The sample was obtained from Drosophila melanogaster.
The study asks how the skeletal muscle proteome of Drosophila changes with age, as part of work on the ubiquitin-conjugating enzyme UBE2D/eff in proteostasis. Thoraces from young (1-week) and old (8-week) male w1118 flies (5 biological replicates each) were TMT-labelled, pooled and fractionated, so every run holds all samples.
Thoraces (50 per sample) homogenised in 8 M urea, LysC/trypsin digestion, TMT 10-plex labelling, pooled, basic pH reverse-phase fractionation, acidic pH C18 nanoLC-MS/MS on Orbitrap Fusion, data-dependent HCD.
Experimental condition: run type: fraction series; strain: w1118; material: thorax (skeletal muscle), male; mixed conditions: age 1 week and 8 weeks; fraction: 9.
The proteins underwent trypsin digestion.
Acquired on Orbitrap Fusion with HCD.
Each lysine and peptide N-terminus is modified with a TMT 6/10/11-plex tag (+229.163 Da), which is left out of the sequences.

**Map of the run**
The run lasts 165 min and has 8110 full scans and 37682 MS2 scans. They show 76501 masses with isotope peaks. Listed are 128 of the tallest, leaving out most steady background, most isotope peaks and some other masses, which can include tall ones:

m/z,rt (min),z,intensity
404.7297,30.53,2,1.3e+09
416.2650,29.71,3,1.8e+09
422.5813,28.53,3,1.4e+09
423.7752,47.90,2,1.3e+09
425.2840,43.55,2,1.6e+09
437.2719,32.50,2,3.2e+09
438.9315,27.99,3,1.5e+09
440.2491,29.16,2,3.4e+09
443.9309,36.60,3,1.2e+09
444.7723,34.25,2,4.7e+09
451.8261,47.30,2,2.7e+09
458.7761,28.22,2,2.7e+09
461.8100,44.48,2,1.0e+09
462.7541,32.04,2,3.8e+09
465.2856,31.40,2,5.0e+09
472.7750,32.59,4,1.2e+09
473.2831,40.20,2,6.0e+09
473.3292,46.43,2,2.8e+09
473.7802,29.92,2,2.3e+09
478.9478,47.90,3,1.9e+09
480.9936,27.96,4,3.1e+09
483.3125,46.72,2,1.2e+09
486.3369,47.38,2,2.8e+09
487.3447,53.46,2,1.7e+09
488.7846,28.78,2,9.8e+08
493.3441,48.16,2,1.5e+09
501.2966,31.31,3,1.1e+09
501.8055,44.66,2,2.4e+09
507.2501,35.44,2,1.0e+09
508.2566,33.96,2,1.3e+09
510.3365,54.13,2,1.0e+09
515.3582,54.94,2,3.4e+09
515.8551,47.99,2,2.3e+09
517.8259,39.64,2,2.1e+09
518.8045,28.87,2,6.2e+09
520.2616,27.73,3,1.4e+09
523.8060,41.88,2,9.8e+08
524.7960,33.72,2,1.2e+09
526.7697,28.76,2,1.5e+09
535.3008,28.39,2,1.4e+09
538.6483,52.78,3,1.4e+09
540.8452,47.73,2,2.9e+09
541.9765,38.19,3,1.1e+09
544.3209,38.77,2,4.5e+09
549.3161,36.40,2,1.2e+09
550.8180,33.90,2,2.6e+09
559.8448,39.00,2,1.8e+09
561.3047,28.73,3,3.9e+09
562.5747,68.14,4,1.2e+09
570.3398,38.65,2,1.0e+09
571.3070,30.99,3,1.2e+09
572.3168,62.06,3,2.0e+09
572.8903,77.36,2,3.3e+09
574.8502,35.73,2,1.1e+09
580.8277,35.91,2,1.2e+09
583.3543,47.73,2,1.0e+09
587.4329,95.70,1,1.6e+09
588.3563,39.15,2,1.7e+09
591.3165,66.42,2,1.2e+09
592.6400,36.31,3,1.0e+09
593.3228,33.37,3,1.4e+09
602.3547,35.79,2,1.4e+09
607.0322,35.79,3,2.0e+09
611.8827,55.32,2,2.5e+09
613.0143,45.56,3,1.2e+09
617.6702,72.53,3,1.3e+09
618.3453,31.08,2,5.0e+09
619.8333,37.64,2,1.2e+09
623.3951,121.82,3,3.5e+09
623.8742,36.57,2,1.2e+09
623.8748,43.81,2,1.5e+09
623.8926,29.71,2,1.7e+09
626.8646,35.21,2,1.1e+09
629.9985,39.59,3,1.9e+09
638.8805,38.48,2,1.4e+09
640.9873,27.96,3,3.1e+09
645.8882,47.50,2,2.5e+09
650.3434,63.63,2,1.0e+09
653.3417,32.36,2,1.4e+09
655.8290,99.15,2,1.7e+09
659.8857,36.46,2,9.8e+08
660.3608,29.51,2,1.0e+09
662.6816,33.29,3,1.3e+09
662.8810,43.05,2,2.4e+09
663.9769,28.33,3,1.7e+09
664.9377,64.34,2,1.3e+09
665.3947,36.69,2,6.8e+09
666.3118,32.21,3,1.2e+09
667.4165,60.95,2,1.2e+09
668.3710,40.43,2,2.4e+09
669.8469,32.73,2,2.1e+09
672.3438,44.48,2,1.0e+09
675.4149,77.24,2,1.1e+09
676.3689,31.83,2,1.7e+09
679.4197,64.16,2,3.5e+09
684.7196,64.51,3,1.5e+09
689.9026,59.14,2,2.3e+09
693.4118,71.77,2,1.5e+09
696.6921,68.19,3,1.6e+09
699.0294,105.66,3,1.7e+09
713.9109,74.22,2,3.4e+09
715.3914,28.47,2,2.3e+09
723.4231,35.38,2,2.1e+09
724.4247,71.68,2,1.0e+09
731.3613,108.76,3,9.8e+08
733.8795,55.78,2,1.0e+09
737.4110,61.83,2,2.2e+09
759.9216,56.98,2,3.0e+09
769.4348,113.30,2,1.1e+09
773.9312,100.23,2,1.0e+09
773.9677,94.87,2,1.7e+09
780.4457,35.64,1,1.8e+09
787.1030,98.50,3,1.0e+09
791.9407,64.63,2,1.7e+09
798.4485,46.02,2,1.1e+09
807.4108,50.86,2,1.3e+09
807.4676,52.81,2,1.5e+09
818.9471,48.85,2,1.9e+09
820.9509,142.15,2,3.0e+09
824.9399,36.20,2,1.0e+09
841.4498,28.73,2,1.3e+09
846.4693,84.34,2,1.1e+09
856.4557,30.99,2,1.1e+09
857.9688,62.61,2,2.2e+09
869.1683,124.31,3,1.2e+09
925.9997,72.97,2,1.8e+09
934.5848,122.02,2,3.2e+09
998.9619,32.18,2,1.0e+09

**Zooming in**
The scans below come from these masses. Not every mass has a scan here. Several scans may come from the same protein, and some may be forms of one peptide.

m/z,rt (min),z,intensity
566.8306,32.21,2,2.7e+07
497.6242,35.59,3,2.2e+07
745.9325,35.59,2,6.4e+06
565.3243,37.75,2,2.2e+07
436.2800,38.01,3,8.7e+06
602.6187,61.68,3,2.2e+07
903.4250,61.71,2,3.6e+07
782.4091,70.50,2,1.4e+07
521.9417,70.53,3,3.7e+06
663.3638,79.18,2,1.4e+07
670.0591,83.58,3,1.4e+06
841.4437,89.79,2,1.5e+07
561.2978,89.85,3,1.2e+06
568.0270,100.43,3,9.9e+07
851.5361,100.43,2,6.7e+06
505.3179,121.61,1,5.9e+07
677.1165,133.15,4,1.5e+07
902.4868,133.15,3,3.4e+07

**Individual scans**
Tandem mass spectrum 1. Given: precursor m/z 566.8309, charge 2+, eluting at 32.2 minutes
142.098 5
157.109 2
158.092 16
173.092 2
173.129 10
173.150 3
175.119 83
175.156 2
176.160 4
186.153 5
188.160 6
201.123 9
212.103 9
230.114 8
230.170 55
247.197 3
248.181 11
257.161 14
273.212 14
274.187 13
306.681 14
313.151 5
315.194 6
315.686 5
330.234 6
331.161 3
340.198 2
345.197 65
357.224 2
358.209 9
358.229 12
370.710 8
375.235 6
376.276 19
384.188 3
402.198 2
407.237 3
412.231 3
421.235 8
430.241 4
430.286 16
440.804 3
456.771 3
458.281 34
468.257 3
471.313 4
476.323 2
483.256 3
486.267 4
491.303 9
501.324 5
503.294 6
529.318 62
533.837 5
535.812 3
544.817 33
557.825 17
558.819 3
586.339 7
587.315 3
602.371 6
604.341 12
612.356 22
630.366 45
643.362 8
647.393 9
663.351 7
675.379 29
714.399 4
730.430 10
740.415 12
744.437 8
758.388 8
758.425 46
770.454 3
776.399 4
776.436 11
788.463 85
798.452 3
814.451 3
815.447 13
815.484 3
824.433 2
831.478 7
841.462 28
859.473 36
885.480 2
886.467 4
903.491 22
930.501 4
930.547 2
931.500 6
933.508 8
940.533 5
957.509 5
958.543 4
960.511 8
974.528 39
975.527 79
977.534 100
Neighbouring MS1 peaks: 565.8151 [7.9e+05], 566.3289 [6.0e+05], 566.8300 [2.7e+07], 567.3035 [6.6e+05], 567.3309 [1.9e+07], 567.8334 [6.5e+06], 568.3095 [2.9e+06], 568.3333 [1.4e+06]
Interpreted peaks:
y1+ +R: 175.119
y2+ +V: 274.187
y3+ +T: 375.235
y4+ +Q: 503.294
y5+ +T: 604.341
y6+ +A: 675.379
y7+ +I: 788.463
b1+ +D: 345.197
b2+ +I: 458.281
b3+ +A: 529.318
b4+ +T: 630.366
b5+ +Q: 758.425
b6+ +T: 859.473
b7+ +V: 958.543
y1-H2O+: 157.109
y1-NH3+: 158.092
y2-NH3+: 257.161
y3-H2O+: 357.224
y3-NH3+: 358.209
y4-NH3+: 486.267
y5-NH3+: 587.315
y7-H2O+: 770.454
b4-H2O+: 612.356
b5-H2O+: 740.415
b6-H2O+: 841.462
b7-H2O+: 940.533
a2+: 430.286
a3+: 501.324
a4+: 602.371
a5+: 730.430
a6+: 831.478
a7+: 930.547
precursor-H2O++: 557.825
int. AT: 173.092
int. TV-CO: 173.129
int. TV: 201.123
int. TQ-H2O: 212.103
int. TQ: 230.114
int. TQT-H2O: 313.151
int. TQT: 331.161
int. ATQT: 402.198
whole tag: 230.170
Candidates, best first:
1. DIATQTVR: very high, 99%
Protein: Tafazzin (Taz, Q9V6G5)

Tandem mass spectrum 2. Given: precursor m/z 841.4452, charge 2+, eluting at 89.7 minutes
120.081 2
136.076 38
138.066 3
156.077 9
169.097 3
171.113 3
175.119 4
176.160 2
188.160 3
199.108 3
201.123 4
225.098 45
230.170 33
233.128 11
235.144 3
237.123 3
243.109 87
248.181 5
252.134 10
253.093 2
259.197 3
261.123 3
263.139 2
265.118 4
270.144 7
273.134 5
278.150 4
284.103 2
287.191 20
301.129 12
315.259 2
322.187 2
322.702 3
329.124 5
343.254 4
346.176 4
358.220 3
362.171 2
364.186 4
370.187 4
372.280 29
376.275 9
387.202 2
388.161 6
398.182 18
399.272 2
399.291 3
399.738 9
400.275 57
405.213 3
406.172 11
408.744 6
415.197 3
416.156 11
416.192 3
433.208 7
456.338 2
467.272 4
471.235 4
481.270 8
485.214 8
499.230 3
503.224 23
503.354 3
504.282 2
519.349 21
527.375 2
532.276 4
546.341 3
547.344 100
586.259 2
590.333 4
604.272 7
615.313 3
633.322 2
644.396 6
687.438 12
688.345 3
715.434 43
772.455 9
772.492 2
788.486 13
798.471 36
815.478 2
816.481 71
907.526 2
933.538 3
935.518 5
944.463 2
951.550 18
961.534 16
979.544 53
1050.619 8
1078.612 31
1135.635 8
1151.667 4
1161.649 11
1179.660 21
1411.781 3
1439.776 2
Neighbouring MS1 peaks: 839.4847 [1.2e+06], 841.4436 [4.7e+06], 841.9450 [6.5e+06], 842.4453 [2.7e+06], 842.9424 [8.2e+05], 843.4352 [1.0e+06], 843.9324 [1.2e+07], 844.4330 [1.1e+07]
Interpreted peaks:
y2+ +HS: 243.109
y3+ +Y: 406.172
y4+ +P: 503.224
y5+ +T: 604.272
b1+ +G: 287.191
b2+ +I: 400.275
b3+ +F: 547.344
b4+ +P: 644.396
b5+ +A: 715.434
b6+ +T: 816.481
b7+ +Y: 979.544
b8+ +V: 1078.612
b9+ +T: 1179.660
b11+ +PY: 1439.776
y2-H2O+: 225.098
y3-H2O+: 388.161
y4-H2O+: 485.214
y5-H2O+: 586.259
b6-H2O+: 798.471
b7-H2O+: 961.534
b9-H2O+: 1161.649
a1+: 259.197
a2+: 372.280
a3+: 519.349
a5+: 687.438
a6+: 788.486
a7+: 951.550
a8+: 1050.619
a9+: 1151.667
a11+: 1411.781
int. PA: 169.097
int. TP-CO: 171.113
int. TP: 199.108
int. VT: 201.123
int. PY-CO: 233.128
int. YV-CO: 235.144
int. TY-CO: 237.123
int. PAT-H2O: 252.134
int. PY: 261.123
int. YV: 263.139
int. TY: 265.118
int. PAT: 270.144
int. YH-CO: 273.134
int. YH: 301.129
int. TYV-H2O: 346.176
int. TPY: 362.171
int. TYV: 364.186
int. PYH: 398.182
int. PATY: 433.208
int. TPYH: 499.230
int. PATYV: 532.276
int. PATYVT: 633.322
imm. F: 120.081
imm. Y: 136.076
whole tag: 230.170
Candidates, best first:
1. GIFPATYVTPYHS: very high, 99%
Protein: Growth factor receptor-bound protein 2 (drk, Q08012)

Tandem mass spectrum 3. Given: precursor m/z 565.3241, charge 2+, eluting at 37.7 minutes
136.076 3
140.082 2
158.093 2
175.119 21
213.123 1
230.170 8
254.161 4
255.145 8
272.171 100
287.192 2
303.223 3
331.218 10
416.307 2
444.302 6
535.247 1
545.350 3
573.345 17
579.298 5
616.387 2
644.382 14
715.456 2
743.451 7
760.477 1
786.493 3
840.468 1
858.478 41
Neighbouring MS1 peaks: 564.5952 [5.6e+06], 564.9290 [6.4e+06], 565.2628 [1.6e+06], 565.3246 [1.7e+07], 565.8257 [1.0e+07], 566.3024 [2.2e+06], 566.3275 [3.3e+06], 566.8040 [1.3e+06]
Interpreted peaks:
y1+ +R: 175.119
y2+ +P: 272.171
b1+ +T: 331.218
b2+ +L: 444.302
b3+ +E: 573.345
b4+ +A: 644.382
b5+ +V: 743.451
b6+ +D: 858.478
y1-NH3+: 158.093
y2-H2O+: 254.161
y2-NH3+: 255.145
b6-H2O+: 840.468
a1+: 303.223
a2+: 416.307
a3+: 545.350
a4+: 616.387
a5+: 715.456
whole tag: 230.170
Candidates, best first:
1. TLEAVDPR: very high, 99%
Protein: Vesicle-fusing ATPase 2 (Nsf2, P54351)

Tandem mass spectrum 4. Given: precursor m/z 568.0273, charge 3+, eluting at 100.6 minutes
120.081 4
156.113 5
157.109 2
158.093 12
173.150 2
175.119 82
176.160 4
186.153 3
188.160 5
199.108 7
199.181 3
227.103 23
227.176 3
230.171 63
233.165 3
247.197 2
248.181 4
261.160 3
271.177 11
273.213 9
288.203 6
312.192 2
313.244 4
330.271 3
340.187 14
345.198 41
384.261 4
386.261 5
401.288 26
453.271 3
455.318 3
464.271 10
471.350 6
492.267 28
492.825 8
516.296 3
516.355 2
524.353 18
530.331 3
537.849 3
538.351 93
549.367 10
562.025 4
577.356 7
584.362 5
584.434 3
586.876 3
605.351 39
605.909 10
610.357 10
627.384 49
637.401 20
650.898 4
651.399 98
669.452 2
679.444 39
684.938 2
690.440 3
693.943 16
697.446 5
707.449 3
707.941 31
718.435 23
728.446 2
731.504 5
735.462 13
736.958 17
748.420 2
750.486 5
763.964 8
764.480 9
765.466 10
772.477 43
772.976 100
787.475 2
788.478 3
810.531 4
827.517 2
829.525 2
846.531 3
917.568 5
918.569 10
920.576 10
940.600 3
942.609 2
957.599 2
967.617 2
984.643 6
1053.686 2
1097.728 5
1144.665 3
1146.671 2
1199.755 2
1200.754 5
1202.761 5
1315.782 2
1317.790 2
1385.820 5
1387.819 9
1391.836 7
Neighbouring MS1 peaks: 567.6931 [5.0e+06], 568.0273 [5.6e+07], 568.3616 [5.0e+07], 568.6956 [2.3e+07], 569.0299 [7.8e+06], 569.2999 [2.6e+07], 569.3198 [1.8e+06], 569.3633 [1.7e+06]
Interpreted peaks:
y1+ +R: 175.119
y2+ +L: 288.203
y3+ +I: 401.288
y4+ +E: 530.331
y5+ +P: 627.384
y6+ +K: 984.643
y6++: 492.825
y7+ +L: 1097.728
y7++: 549.367
y8++ +L: 605.909
y9++ +F: 679.444
b1+ +D: 345.198
b2+ +F: 492.267
b3+ +L: 605.351
b4+ +L: 718.435
b5++ +K: 538.351
b6++ +P: 586.876
b7++ +E: 651.399
b8++ +I: 707.941
b9++ +L: 764.480
y1-H2O+: 157.109
y1-NH3+: 158.093
y2-NH3+: 271.177
y3-NH3+: 384.261
y5-NH3+: 610.357
y6-NH3+: 967.617
a2+: 464.271
a3+: 577.356
a4+: 690.440
precursor-H2O+++: 562.025
int. PE-CO: 199.108
int. LL-CO: 199.181
int. PE: 227.103
int. LL: 227.176
int. FL-CO: 233.165
int. FL: 261.160
int. PEI: 340.187
int. PEIL: 453.271
int. KP: 455.318
int. LK: 471.350
int. KPE: 584.362
int. LLK: 584.434
int. LKPE: 697.446
int. FLLK: 731.504
imm. F: 120.081
whole tag: 230.171
Candidates, best first:
1. DFLLKPEILR: very high, 99%
Protein: ATP-dependent RNA helicase WM6 (Hel25E, Q27268)

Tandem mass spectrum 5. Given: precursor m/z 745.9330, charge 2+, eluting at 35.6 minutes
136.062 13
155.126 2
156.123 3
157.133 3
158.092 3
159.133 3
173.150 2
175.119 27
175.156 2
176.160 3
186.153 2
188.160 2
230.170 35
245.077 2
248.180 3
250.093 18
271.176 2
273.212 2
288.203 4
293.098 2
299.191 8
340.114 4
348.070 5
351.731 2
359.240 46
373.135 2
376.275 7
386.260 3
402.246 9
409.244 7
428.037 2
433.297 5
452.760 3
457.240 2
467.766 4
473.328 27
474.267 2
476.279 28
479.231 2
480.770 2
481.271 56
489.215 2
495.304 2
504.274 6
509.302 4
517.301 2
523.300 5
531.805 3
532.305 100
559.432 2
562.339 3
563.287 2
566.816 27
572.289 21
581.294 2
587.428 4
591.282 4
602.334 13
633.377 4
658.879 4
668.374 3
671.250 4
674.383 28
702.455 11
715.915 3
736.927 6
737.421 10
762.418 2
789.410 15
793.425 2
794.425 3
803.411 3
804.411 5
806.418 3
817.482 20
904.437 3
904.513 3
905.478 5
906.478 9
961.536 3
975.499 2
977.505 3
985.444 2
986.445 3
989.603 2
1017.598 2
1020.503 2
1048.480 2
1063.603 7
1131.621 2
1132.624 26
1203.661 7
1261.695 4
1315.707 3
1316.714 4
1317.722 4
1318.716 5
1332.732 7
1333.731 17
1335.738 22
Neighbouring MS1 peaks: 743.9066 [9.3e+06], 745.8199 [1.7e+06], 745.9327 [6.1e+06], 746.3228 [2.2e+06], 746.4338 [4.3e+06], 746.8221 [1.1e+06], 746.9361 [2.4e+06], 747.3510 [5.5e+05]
Interpreted peaks:
y1+ +R: 175.119
y2+ +I: 288.203
y3+ +A: 359.240
y4+ +D: 474.267
y6+ +SI: 674.383
y7+ +D: 789.410
y8+ +D: 904.437
b1+ +K: 587.428
b2+ +D: 702.455
b3+ +D: 817.482
b4+ +S: 904.513
b4++: 452.760
b5+ +I: 1017.598
b5++: 509.302
b6+ +D: 1132.624
b6++: 566.816
b7+ +A: 1203.661
b7++: 602.334
b8++ +I: 658.879
y1-NH3+: 158.092
y2-NH3+: 271.176
y4-NH3+: 457.240
a1+: 559.432
a5+: 989.603
precursor-H2O++: 736.927
precursor-NH3++: 737.421
whole tag: 230.170
Candidates, best first:
1. KDDSIDAIR: very high, 99%
Protein: Dynamin-like GTPase OPA1, mitochondrial (Opa1, A1Z9N0)

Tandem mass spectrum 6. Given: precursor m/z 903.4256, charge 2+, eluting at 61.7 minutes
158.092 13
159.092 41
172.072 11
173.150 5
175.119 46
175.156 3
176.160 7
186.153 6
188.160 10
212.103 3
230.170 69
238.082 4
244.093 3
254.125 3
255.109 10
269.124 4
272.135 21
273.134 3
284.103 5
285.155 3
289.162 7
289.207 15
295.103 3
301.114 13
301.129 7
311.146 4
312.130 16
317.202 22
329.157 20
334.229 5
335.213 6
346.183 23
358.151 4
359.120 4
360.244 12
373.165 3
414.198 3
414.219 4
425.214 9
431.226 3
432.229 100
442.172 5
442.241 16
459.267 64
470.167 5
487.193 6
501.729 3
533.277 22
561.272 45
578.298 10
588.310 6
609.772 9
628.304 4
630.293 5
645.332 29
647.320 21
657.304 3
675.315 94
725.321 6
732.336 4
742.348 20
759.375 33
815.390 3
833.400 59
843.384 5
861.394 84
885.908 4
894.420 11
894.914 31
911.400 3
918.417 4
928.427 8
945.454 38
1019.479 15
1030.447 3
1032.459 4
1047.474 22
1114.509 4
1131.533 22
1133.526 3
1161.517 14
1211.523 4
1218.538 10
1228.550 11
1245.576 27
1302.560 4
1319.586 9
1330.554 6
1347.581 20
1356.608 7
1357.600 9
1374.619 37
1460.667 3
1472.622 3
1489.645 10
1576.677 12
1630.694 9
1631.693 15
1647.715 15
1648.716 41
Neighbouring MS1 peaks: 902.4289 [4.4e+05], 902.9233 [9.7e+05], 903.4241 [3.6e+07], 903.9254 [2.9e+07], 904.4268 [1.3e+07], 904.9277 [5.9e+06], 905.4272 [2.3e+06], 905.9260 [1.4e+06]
Interpreted peaks:
y1+ +R: 175.119
y2+ +N: 289.162
y3+ +G: 346.183
y4+ +I: 459.267
y5+ +E: 588.310
y6+ +G: 645.332
y7+ +N: 759.375
y8+ +W: 945.454
y9+ +W: 1131.533
y10+ +N: 1245.576
y11+ +E: 1374.619
y12+ +D: 1489.645
b1+ +S: 317.202
b2+ +D: 432.229
b3+ +E: 561.272
b4+ +N: 675.315
b5+ +W: 861.394
b6+ +W: 1047.474
b7+ +N: 1161.517
b8+ +G: 1218.538
b9+ +E: 1347.581
b10+ +I: 1460.667
y1-NH3+: 158.092
y2-NH3+: 272.135
y3-NH3+: 329.157
y4-NH3+: 442.241
y6-NH3+: 628.304
y7-NH3+: 742.348
y8-NH3+: 928.427
y9-NH3+: 1114.509
y10-NH3+: 1228.550
y11-H2O+: 1356.608
y11-NH3+: 1357.600
y12-NH3+: 1472.622
b2-H2O+: 414.219
b4-H2O+: 657.304
b5-H2O+: 843.384
b6-NH3+: 1030.447
b9-NH3+: 1330.554
a1+: 289.207
a3+: 533.277
a4+: 647.320
a5+: 833.400
a6+: 1019.479
a7+: 1133.526
a9+: 1319.586
precursor-H2O++: 894.420
precursor-NH3++: 894.914
int. NG: 172.072
int. EN: 244.093
int. NW-CO: 273.134
int. IGN: 285.155
int. NGE: 301.114
int. NW: 301.129
int. WNG: 358.151
int. DEN: 359.120
int. WW: 373.165
int. NGEI: 414.198
int. WNGE: 487.193
imm. W: 159.092
whole tag: 230.170
Candidates, best first:
1. SDENWWNGEIGNR: very high, 99%
Protein: Growth factor receptor-bound protein 2 (drk, Q08012)

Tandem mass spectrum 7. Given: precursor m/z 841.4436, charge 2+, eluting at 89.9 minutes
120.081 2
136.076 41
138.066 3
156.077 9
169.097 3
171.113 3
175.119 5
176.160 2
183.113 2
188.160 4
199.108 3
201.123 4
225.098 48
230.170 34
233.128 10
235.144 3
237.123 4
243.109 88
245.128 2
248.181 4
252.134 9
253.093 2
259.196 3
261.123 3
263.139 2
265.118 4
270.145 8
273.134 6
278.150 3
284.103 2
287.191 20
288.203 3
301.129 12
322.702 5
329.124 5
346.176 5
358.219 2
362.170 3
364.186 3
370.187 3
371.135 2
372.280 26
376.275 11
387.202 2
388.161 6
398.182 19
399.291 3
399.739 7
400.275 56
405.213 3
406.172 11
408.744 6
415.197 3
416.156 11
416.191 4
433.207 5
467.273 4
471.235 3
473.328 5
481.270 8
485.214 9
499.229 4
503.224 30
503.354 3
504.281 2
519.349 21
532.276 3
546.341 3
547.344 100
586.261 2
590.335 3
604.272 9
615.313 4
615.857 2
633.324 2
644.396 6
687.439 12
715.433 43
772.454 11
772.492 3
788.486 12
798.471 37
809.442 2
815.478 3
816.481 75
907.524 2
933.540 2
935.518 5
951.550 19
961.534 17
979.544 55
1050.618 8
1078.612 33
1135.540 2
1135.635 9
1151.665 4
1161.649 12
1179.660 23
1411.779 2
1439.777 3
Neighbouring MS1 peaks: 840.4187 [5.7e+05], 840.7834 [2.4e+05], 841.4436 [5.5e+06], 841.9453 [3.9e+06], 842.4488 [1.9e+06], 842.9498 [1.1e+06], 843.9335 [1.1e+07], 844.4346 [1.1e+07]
Same precursor as scan 2 and at about the same time. The peaks in common include scan 2's b7+, b8+, b9+, b11+, y2+, y3+, y4+ and y5+.
Interpreted peaks:
y2+ +HS: 243.109
y3+ +Y: 406.172
y4+ +P: 503.224
y5+ +T: 604.272
y10+: 1135.540
b1+ +G: 287.191
b2+ +I: 400.275
b3+ +F: 547.344
b4+ +P: 644.396
b5+ +A: 715.433
b6+ +T: 816.481
b7+ +Y: 979.544
b8+ +V: 1078.612
b9+ +T: 1179.660
b11+ +PY: 1439.777
y2-H2O+: 225.098
y3-H2O+: 388.161
y4-H2O+: 485.214
y5-H2O+: 586.261
b6-H2O+: 798.471
b7-H2O+: 961.534
b9-H2O+: 1161.649
a1+: 259.196
a2+: 372.280
a3+: 519.349
a5+: 687.439
a6+: 788.486
a7+: 951.550
a8+: 1050.618
a9+: 1151.665
a11+: 1411.779
int. PA: 169.097
int. TP-CO: 171.113
int. VT-H2O: 183.113
int. TP: 199.108
int. VT: 201.123
int. PY-CO: 233.128
int. YV-CO: 235.144
int. TY-CO: 237.123
int. FP: 245.128
int. PAT-H2O: 252.134
int. PY: 261.123
int. YV: 263.139
int. TY: 265.118
int. PAT: 270.145
int. YH-CO: 273.134
int. YH: 301.129
int. TYV-H2O: 346.176
int. TPY: 362.170
int. TYV: 364.186
int. PYH: 398.182
int. PATY: 433.207
int. TPYH: 499.229
int. PATYV: 532.276
int. PATYVT: 633.324
imm. F: 120.081
imm. Y: 136.076
whole tag: 230.170
Candidates, best first:
1. GIFPATYVTPYHS: very high, 99%
Protein: Growth factor receptor-bound protein 2 (drk, Q08012)

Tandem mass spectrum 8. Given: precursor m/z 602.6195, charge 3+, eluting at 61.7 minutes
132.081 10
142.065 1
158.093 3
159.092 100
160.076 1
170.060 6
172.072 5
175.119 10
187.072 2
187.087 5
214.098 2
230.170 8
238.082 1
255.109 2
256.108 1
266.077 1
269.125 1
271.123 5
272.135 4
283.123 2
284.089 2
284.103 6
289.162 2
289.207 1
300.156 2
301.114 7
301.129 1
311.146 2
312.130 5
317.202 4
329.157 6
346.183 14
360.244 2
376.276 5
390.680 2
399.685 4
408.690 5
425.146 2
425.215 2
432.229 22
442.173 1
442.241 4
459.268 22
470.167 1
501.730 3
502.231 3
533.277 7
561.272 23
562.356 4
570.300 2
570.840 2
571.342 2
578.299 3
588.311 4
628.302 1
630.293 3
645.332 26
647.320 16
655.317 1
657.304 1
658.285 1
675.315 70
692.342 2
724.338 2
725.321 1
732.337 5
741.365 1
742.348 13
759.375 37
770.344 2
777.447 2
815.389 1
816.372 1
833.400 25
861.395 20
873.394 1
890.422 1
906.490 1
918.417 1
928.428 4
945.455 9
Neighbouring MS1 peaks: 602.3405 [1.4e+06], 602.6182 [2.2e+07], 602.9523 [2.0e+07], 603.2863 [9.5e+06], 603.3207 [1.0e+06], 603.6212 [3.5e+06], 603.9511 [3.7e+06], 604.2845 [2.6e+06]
The same neutral mass as scan 6, at another charge and at about the same time. The peaks in common include scan 6's y1+, y2+, y3+, y4+, y5+, y6+, y7+ and y8+.
Interpreted peaks:
y1+ +R: 175.119
y2+ +N: 289.162
y3+ +G: 346.183
y4+ +I: 459.268
y5+ +E: 588.311
y6+ +G: 645.332
y7+ +N: 759.375
y8+ +W: 945.455
b1+ +S: 317.202
b2+ +D: 432.229
b3+ +E: 561.272
b4+ +N: 675.315
b5+ +W: 861.395
y1-NH3+: 158.093
y2-NH3+: 272.135
y3-NH3+: 329.157
y4-NH3+: 442.241
y5-H2O+: 570.300
y6-NH3+: 628.302
y7-H2O+: 741.365
y7-NH3+: 742.348
y8-NH3+: 928.428
b4-H2O+: 657.304
b4-NH3+: 658.285
a1+: 289.207
a3+: 533.277
a4+: 647.320
a5+: 833.400
int. NG: 172.072
int. GE: 187.072
int. GEI: 300.156
int. NGE: 301.114
int. NW: 301.129
imm. W: 159.092
whole tag: 230.170
Candidates, best first:
1. SDENWWNGEIGNR: very high, 99%
Protein: Growth factor receptor-bound protein 2 (drk, Q08012)

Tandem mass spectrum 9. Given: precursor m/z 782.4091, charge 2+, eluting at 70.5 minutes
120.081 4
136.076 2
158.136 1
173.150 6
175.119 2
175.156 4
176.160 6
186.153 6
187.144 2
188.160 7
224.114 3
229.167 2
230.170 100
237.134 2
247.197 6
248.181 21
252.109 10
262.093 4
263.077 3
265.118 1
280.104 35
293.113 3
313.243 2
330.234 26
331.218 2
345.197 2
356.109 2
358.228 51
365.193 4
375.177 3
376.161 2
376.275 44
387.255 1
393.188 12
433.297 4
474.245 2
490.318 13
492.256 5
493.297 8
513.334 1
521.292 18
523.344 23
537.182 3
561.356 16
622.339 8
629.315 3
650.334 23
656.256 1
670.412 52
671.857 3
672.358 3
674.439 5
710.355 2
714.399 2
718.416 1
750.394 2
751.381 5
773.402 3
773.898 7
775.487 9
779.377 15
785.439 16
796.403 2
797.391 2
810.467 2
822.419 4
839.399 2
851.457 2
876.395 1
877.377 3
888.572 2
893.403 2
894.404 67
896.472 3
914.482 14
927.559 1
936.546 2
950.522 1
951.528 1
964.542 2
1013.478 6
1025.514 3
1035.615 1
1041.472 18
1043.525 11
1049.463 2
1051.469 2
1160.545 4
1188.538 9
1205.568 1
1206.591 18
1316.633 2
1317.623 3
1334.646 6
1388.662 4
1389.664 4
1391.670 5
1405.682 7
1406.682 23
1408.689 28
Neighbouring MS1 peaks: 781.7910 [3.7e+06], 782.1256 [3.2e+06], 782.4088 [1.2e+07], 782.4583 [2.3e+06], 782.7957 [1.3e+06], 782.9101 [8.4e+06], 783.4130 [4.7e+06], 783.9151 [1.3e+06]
Interpreted peaks:
y1+ +K: 376.275
y2+ +F: 523.344
y3+ +F: 670.412
y4+ +D: 785.439
y5+ +E: 914.482
y6+ +E: 1043.525
y7+ +Y: 1206.591
b1+ +Q: 358.228
b2+ +Y: 521.292
b3+ +E: 650.334
b4+ +E: 779.377
b5+ +D: 894.404
b6+ +F: 1041.472
b7+ +F: 1188.538
y5-H2O+: 896.472
y6-H2O+: 1025.514
b5-H2O+: 876.395
b5-NH3+: 877.377
a1+: 330.234
a2+: 493.297
a3+: 622.339
a4+: 751.381
a6+: 1013.478
a7+: 1160.545
precursor-H2O++: 773.402
precursor-NH3++: 773.898
int. YE-CO: 265.118
int. YE: 293.113
int. YEED: 537.182
imm. F: 120.081
imm. Y: 136.076
whole tag: 230.170
Candidates, best first:
1. QYEEDFFK: very high, 99%
Protein: Dynamin-like GTPase OPA1, mitochondrial (Opa1, A1Z9N0)

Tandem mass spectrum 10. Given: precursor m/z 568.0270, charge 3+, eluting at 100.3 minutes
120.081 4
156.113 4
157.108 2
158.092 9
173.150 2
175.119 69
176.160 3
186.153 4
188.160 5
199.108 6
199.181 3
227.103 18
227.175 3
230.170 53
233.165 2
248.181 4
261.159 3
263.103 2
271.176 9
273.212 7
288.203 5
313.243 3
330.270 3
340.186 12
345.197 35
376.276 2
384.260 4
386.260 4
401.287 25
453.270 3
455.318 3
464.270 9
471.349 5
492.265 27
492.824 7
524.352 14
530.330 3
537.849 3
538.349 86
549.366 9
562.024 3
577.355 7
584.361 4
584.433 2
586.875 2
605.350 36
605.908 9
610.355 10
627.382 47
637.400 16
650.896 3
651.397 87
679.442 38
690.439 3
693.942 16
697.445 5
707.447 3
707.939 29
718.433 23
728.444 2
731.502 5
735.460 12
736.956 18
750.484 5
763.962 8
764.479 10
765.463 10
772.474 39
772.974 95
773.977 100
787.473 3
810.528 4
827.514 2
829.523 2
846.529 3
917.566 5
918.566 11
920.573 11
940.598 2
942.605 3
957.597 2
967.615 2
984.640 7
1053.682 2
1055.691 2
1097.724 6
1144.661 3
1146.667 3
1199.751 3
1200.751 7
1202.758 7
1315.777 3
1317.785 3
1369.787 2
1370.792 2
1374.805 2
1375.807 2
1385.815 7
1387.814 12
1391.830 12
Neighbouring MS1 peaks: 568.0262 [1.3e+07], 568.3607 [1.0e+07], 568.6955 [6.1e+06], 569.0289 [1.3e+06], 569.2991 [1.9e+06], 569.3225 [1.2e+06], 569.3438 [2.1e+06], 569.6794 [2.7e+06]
Same precursor as scan 4 and at about the same time. Recurring here: scan 4's y4+, y5+, y6+, y6++, y7+, y7++, y8++ and y9++.
Interpreted peaks:
y1+ +R: 175.119
y2+ +L: 288.203
y3+ +I: 401.287
y4+ +E: 530.330
y5+ +P: 627.382
y6+ +K: 984.640
y6++: 492.824
y7+ +L: 1097.724
y7++: 549.366
y8++ +L: 605.908
y9++ +F: 679.442
b1+ +D: 345.197
b2+ +F: 492.265
b3+ +L: 605.350
b4+ +L: 718.433
b5++ +K: 538.349
b6++ +P: 586.875
b7++ +E: 651.397
b8++ +I: 707.939
b9++ +L: 764.479
y1-H2O+: 157.108
y1-NH3+: 158.092
y2-NH3+: 271.176
y3-NH3+: 384.260
y5-NH3+: 610.355
y6-NH3+: 967.615
a2+: 464.270
a3+: 577.355
a4+: 690.439
precursor-H2O+++: 562.024
int. PE-CO: 199.108
int. LL-CO: 199.181
int. PE: 227.103
int. LL: 227.175
int. FL-CO: 233.165
int. FL: 261.159
int. PEI: 340.186
int. PEIL: 453.270
int. KP: 455.318
int. LK: 471.349
int. KPE: 584.361
int. LLK: 584.433
int. LKPE: 697.445
int. FLLK: 731.502
imm. F: 120.081
whole tag: 230.170
Candidates, best first:
1. DFLLKPEILR: very high, 99%
Protein: ATP-dependent RNA helicase WM6 (Hel25E, Q27268)

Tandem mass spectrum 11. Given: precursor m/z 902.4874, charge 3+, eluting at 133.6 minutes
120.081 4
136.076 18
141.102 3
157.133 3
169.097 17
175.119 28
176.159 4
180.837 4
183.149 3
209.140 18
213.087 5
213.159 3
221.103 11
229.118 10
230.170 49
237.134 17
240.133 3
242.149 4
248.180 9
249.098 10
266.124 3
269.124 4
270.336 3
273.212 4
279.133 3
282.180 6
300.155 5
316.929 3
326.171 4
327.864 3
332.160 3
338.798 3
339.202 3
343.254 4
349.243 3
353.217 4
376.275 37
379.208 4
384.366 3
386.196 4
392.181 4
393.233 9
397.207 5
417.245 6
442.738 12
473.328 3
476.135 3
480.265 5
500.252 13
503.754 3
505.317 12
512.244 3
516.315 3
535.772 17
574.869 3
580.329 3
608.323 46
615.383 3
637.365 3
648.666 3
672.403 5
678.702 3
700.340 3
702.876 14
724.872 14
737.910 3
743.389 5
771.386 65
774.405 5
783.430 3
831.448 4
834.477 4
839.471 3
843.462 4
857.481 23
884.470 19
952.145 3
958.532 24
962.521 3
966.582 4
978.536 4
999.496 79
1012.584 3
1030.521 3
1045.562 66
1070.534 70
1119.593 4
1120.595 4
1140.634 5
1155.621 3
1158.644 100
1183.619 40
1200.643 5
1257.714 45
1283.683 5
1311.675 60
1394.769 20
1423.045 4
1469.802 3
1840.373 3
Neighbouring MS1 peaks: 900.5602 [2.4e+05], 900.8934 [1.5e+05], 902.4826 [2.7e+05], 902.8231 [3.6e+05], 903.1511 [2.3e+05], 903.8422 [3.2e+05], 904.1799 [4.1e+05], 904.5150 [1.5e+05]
Interpreted peaks:
y1+ +R: 175.119
y3+ +LE: 417.245
y4+ +V: 516.315
y5+ +V: 615.383
y6+ +G: 672.403
y8+ +GQ: 857.481
y9+ +T: 958.532
y10+ +S: 1045.562
y11+ +L: 1158.644
y12+ +V: 1257.714
y13+ +H: 1394.769
b1+ +Y: 393.233
b2+ +S: 480.265
b3+ +Q: 608.323
b4+ +Y: 771.386
b5+ +I: 884.470
b6+ +D: 999.496
b7+ +A: 1070.534
b8+ +L: 1183.619
b9+ +Q: 1311.675
b10++ +H: 724.872
b11++ +V: 774.405
y7-NH3+: 783.430
y8-H2O+: 839.471
y11-H2O+: 1140.634
a3+: 580.329
a4+: 743.389
a8+: 1155.621
a9+: 1283.683
int. HV-CO: 209.140
int. VL: 213.159
int. ID: 229.118
int. HV: 237.134
int. LQ: 242.149
int. QH: 266.124
int. IDA: 300.155
int. LQH: 379.208
int. YID: 392.181
imm. Y: 136.076
whole tag: 230.170
Candidates, best first:
1. YSQYIDALQHVLSTGQGVVLER: very high, 99%
Protein: NADH dehydrogenase [ubiquinone] 1 alpha subcomplex subunit 10, mitochondrial (ND-42, P91929)

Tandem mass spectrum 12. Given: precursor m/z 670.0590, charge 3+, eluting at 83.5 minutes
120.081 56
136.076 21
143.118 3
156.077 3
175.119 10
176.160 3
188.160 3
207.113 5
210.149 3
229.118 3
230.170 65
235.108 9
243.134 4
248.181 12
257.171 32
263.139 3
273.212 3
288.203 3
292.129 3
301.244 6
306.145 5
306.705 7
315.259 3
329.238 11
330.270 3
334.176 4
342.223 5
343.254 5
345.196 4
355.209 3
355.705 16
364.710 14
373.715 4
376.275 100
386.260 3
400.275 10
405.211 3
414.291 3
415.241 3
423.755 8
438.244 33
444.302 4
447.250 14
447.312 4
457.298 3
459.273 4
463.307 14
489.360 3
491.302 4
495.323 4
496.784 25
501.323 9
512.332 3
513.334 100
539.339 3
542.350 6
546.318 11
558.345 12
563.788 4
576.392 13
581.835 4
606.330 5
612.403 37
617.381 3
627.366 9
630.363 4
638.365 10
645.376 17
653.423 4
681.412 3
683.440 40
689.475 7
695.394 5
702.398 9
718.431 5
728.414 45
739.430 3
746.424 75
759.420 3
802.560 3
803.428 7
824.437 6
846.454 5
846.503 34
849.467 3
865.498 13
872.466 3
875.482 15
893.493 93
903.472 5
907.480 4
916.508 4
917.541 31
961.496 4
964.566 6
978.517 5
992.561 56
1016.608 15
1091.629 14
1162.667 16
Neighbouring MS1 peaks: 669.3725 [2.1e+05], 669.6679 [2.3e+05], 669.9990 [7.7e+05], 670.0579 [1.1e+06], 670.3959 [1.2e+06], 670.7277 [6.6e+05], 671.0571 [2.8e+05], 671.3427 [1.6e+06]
Interpreted peaks:
y1+ +K: 376.275
y2+ +H: 513.334
y2++: 257.171
y3+ +V: 612.403
y3++: 306.705
y4+ +A: 683.440
y4++: 342.223
y5+ +Y: 846.503
y5++: 423.755
y6+ +A: 917.541
y6++: 459.273
y7+ +V: 1016.608
b1+ +V: 329.238
b2+ +A: 400.275
b3+ +T: 501.323
b4+ +G: 558.345
b5+ +S: 645.376
b6+ +T: 746.424
b7+ +F: 893.493
b8+ +V: 992.561
b9+ +V: 1091.629
b10+ +A: 1162.667
y2-H2O+: 495.323
y5-NH3++: 415.241
b5-H2O+: 627.366
b6-H2O+: 728.414
b7-H2O+: 875.482
a1+: 301.244
a5+: 617.381
a6+: 718.431
a7+: 865.498
a8+: 964.566
int. AY-CO: 207.113
int. AY: 235.108
int. AYA: 306.145
int. VAY: 334.176
int. VAYA: 405.211
imm. F: 120.081
imm. Y: 136.076
whole tag: 230.170
Candidates, best first:
1. VATGSTFVVAYAVHK: very high, 99%
Protein: RE41154p1 (Dmel\CG17508, A1Z6G4)

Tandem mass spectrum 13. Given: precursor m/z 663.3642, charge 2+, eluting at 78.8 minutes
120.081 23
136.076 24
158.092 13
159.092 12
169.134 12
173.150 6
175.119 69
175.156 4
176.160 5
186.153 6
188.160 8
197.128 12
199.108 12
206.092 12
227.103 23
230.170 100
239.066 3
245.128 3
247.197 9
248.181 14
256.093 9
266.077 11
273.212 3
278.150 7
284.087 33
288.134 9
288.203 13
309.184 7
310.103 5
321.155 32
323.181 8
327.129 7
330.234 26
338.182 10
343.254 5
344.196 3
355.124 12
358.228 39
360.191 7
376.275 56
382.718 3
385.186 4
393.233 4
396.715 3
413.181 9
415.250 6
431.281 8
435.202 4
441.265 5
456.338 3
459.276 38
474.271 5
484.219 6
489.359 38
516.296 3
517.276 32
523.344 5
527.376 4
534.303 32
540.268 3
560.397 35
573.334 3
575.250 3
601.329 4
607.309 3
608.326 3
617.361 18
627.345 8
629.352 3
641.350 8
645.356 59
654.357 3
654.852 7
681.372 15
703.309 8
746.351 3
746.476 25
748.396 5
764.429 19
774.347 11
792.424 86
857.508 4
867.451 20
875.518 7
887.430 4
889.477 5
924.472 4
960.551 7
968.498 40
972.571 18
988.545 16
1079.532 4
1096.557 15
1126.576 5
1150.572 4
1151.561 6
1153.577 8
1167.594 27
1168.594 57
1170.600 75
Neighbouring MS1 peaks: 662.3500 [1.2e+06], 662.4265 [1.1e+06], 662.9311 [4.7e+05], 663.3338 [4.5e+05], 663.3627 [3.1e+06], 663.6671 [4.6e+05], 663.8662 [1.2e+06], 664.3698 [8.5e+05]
Interpreted peaks:
y1+ +R: 175.119
y2+ +Y: 338.182
y4+ +PV: 534.303
y5+ +F: 681.372
y6+ +W: 867.451
y7+ +T: 968.498
b1+ +Q: 358.228
b2+ +T: 459.276
b3+ +W: 645.356
b4+ +F: 792.424
b5+ +P: 889.477
b6+ +V: 988.545
y1-NH3+: 158.092
y2-NH3+: 321.155
y4-H2O+: 516.296
y4-NH3+: 517.276
b2-H2O+: 441.265
b3-H2O+: 627.345
a1+: 330.234
a2+: 431.281
a3+: 617.361
a4+: 764.429
a6+: 960.551
precursor-H2O++: 654.357
precursor-NH3++: 654.852
int. PV-CO: 169.134
int. PV: 197.128
int. FP: 245.128
int. TW: 288.134
int. FPV: 344.196
int. PVY: 360.191
int. TWF: 435.202
imm. F: 120.081
imm. Y: 136.076
imm. W: 159.092
whole tag: 230.170
Candidates, best first:
1. QTWFPVYR: very high, 99%
Protein: Dynamin-like GTPase OPA1, mitochondrial (Opa1, A1Z9N0)

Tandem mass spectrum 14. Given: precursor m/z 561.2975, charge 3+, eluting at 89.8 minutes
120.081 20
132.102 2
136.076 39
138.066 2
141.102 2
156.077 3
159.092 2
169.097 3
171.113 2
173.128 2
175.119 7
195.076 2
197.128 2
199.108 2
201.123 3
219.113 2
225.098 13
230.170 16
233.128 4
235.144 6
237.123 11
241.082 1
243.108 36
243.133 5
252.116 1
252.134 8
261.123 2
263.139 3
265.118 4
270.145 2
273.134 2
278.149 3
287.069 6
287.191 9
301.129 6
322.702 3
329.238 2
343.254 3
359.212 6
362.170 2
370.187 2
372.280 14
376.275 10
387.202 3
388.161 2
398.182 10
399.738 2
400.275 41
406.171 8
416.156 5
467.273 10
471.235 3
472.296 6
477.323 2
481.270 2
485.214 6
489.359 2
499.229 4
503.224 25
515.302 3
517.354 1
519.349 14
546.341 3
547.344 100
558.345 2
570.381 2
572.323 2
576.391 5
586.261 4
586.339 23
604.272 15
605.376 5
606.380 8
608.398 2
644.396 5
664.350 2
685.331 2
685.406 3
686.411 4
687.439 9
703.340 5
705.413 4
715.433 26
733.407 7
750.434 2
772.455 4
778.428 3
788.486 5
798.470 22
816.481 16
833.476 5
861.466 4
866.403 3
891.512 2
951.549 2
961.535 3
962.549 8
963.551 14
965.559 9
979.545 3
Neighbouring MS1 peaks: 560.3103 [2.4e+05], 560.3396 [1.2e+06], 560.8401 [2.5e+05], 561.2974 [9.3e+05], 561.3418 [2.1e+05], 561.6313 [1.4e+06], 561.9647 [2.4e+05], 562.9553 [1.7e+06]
The same neutral mass as scan 7, at another charge and at about the same time. Recurring here: that scan's b4+, b5+, b6+, b7+, y2+, y3+, y4+ and y5+.
Interpreted peaks:
y2+ +HS: 243.108
y3+ +Y: 406.171
y4+ +P: 503.224
y4++: 252.116
y5+ +T: 604.272
y6+ +V: 703.340
y7+ +Y: 866.403
b1+ +G: 287.191
b2+ +I: 400.275
b3+ +F: 547.344
b4+ +P: 644.396
b5+ +A: 715.433
b6+ +T: 816.481
b7+ +Y: 979.545
y2-H2O+: 225.098
y3-H2O+: 388.161
y4-H2O+: 485.214
y5-H2O+: 586.261
y6-H2O+: 685.331
b6-H2O+: 798.470
b7-H2O+: 961.535
a2+: 372.280
a3+: 519.349
a5+: 687.439
a6+: 788.486
a7+: 951.549
int. PA-CO: 141.102
int. PA: 169.097
int. TP-CO: 171.113
int. VT-CO: 173.128
int. TP: 199.108
int. VT: 201.123
int. PY-CO: 233.128
int. YV-CO: 235.144
int. TY-CO: 237.123
int. PAT-H2O: 252.134
int. PY: 261.123
int. YV: 263.139
int. TY: 265.118
int. PAT: 270.145
int. YH-CO: 273.134
int. YH: 301.129
int. TPY: 362.170
int. PYH: 398.182
int. TPYH: 499.229
imm. F: 120.081
imm. Y: 136.076
whole tag: 230.170
Candidates, best first:
1. GIFPATYVTPYHS: very high, 99%
Protein: Growth factor receptor-bound protein 2 (drk, Q08012)
Apparently also in the isolation window: LGDGLFLR [z=2] - y1+ 175.119, b3+ 515.302, b4+ 572.323, y5+ 605.376, b5+ 685.406

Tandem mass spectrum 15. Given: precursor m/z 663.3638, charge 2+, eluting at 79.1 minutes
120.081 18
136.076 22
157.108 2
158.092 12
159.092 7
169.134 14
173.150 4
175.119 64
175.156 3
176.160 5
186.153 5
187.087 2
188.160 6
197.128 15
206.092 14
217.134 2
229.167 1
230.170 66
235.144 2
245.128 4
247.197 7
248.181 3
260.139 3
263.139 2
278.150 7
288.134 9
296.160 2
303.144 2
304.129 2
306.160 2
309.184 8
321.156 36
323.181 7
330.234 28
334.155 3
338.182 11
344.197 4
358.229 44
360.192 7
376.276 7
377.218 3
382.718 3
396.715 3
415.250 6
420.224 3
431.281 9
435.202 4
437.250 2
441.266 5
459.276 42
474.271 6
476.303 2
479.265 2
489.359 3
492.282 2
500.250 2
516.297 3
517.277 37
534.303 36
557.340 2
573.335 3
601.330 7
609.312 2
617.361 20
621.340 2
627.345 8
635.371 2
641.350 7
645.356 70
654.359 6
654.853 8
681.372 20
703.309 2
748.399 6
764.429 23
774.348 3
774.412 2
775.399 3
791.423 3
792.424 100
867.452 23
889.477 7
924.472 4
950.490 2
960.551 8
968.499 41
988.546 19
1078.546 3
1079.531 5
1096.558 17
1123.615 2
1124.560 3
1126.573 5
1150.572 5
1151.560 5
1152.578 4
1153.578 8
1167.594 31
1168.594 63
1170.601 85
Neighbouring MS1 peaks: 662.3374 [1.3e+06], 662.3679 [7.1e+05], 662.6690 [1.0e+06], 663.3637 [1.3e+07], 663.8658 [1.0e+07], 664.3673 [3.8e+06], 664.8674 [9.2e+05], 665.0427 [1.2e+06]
The same precursor as scan 13 and at about the same time. The peaks in common include that scan's b5+, b6+, y1+, y2+, y4+, y5+, y6+ and y7+.
Interpreted peaks:
y1+ +R: 175.119
y2+ +Y: 338.182
y3+ +V: 437.250
y4+ +P: 534.303
y5+ +F: 681.372
y6+ +W: 867.452
y7+ +T: 968.499
b1+ +Q: 358.229
b2+ +T: 459.276
b3+ +W: 645.356
b4+ +F: 792.424
b5+ +P: 889.477
b6+ +V: 988.546
y1-H2O+: 157.108
y1-NH3+: 158.092
y2-NH3+: 321.156
y3-NH3+: 420.224
y4-H2O+: 516.297
y4-NH3+: 517.277
y7-H2O+: 950.490
b2-H2O+: 441.266
b3-H2O+: 627.345
b4-H2O+: 774.412
b4-NH3+: 775.399
a1+: 330.234
a2+: 431.281
a3+: 617.361
a4+: 764.429
a6+: 960.551
precursor-H2O++: 654.359
precursor-NH3++: 654.853
int. PV-CO: 169.134
int. PV: 197.128
int. FP-CO: 217.134
int. VY-CO: 235.144
int. FP: 245.128
int. TW-CO: 260.139
int. VY: 263.139
int. TW: 288.134
int. WF-CO: 306.160
int. WF: 334.155
int. FPV: 344.197
int. PVY: 360.192
int. TWF: 435.202
imm. F: 120.081
imm. Y: 136.076
imm. W: 159.092
whole tag: 230.170
Candidates, best first:
1. QTWFPVYR: very high, 99%
Protein: Dynamin-like GTPase OPA1, mitochondrial (Opa1, A1Z9N0)

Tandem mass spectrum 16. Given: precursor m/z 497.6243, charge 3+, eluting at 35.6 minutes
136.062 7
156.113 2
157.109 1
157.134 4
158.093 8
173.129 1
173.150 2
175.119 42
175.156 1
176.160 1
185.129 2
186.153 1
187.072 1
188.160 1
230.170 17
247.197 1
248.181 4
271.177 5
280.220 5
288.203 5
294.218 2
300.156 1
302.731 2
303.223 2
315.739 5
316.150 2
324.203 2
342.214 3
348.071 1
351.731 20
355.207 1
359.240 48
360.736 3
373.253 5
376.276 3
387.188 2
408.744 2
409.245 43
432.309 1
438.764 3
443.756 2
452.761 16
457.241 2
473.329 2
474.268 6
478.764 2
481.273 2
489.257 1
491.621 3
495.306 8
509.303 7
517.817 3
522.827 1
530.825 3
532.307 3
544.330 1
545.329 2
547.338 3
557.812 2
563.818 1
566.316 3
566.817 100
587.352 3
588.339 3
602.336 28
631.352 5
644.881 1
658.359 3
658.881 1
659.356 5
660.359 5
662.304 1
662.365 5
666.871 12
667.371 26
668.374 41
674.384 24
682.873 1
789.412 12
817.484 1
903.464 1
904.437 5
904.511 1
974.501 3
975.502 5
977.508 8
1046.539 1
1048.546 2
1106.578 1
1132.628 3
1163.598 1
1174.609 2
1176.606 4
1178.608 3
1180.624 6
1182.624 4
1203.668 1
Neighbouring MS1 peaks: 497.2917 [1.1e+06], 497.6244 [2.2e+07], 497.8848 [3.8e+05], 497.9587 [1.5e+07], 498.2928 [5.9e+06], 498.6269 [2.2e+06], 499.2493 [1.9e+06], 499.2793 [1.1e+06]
Same neutral mass as scan 5, in a different charge state and at about the same time. Shared peaks include that scan's b8++, y1+, y2+, y3+, y4+, y6+, y7+ and y8+.
Interpreted peaks:
y1+ +R: 175.119
y2+ +I: 288.203
y3+ +A: 359.240
y4+ +D: 474.268
y5+ +I: 587.352
y6+ +S: 674.384
y7+ +D: 789.412
y8+ +D: 904.437
b1++ +K: 294.218
b2++ +D: 351.731
b3+ +D: 817.484
b3++: 409.245
b4+ +S: 904.511
b4++: 452.761
b5++ +I: 509.303
b6+ +D: 1132.628
b6++: 566.817
b7+ +A: 1203.668
b7++: 602.336
b8++ +I: 658.881
y1-H2O+: 157.109
y1-NH3+: 158.093
y2-NH3+: 271.177
y3-NH3+: 342.214
y4-NH3+: 457.241
b4-H2O++: 443.756
b6-H2O++: 557.812
precursor-H2O+++: 491.621
int. AI-CO: 157.134
int. AI: 185.129
int. DA: 187.072
int. IDA: 300.156
int. DSI: 316.150
int. SIDA: 387.188
whole tag: 230.170
Candidates, best first:
1. KDDSIDAIR: very high, 99%
Protein: Dynamin-like GTPase OPA1, mitochondrial (Opa1, A1Z9N0)

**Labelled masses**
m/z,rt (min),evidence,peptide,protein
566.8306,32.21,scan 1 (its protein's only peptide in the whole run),DIATQTVR,Taz (rests on one peptide)
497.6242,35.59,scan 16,KDDSIDAIR,Opa1
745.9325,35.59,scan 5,KDDSIDAIR,Opa1
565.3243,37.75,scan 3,TLEAVDPR,Nsf2
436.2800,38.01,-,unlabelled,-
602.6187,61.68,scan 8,SDENWWNGEIGNR,drk
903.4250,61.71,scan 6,SDENWWNGEIGNR,drk
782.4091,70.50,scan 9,QYEEDFFK,Opa1
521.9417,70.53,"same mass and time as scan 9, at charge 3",QYEEDFFK,Opa1
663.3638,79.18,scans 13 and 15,QTWFPVYR,Opa1
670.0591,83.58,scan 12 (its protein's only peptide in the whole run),VATGSTFVVAYAVHK,RE41154p1 (A1Z6G4) (rests on one peptide)
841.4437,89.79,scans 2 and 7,GIFPATYVTPYHS,drk
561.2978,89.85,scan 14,GIFPATYVTPYHS,drk
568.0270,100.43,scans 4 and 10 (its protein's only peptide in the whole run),DFLLKPEILR,Hel25E (rests on one peptide)
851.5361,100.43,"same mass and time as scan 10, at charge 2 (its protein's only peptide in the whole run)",DFLLKPEILR,Hel25E (rests on one peptide)
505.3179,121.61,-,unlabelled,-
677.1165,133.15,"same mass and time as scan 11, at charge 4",YSQYIDALQHVLSTGQGVVLER,ND-42
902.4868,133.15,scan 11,YSQYIDALQHVLSTGQGVVLER,ND-42

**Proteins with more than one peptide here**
- Scans 2, 6, 7, 8 and 14: 2 peptides of Growth factor receptor-bound protein 2 (drk, Q08012). These scans cover residues 185-197 and 199-211 of its 211 residues.
- Scans 5, 9, 13, 15 and 16: 3 peptides of Dynamin-like GTPase OPA1, mitochondrial (Opa1, A1Z9N0). These scans cover residues 518-534 and 847-854 of its 972 residues.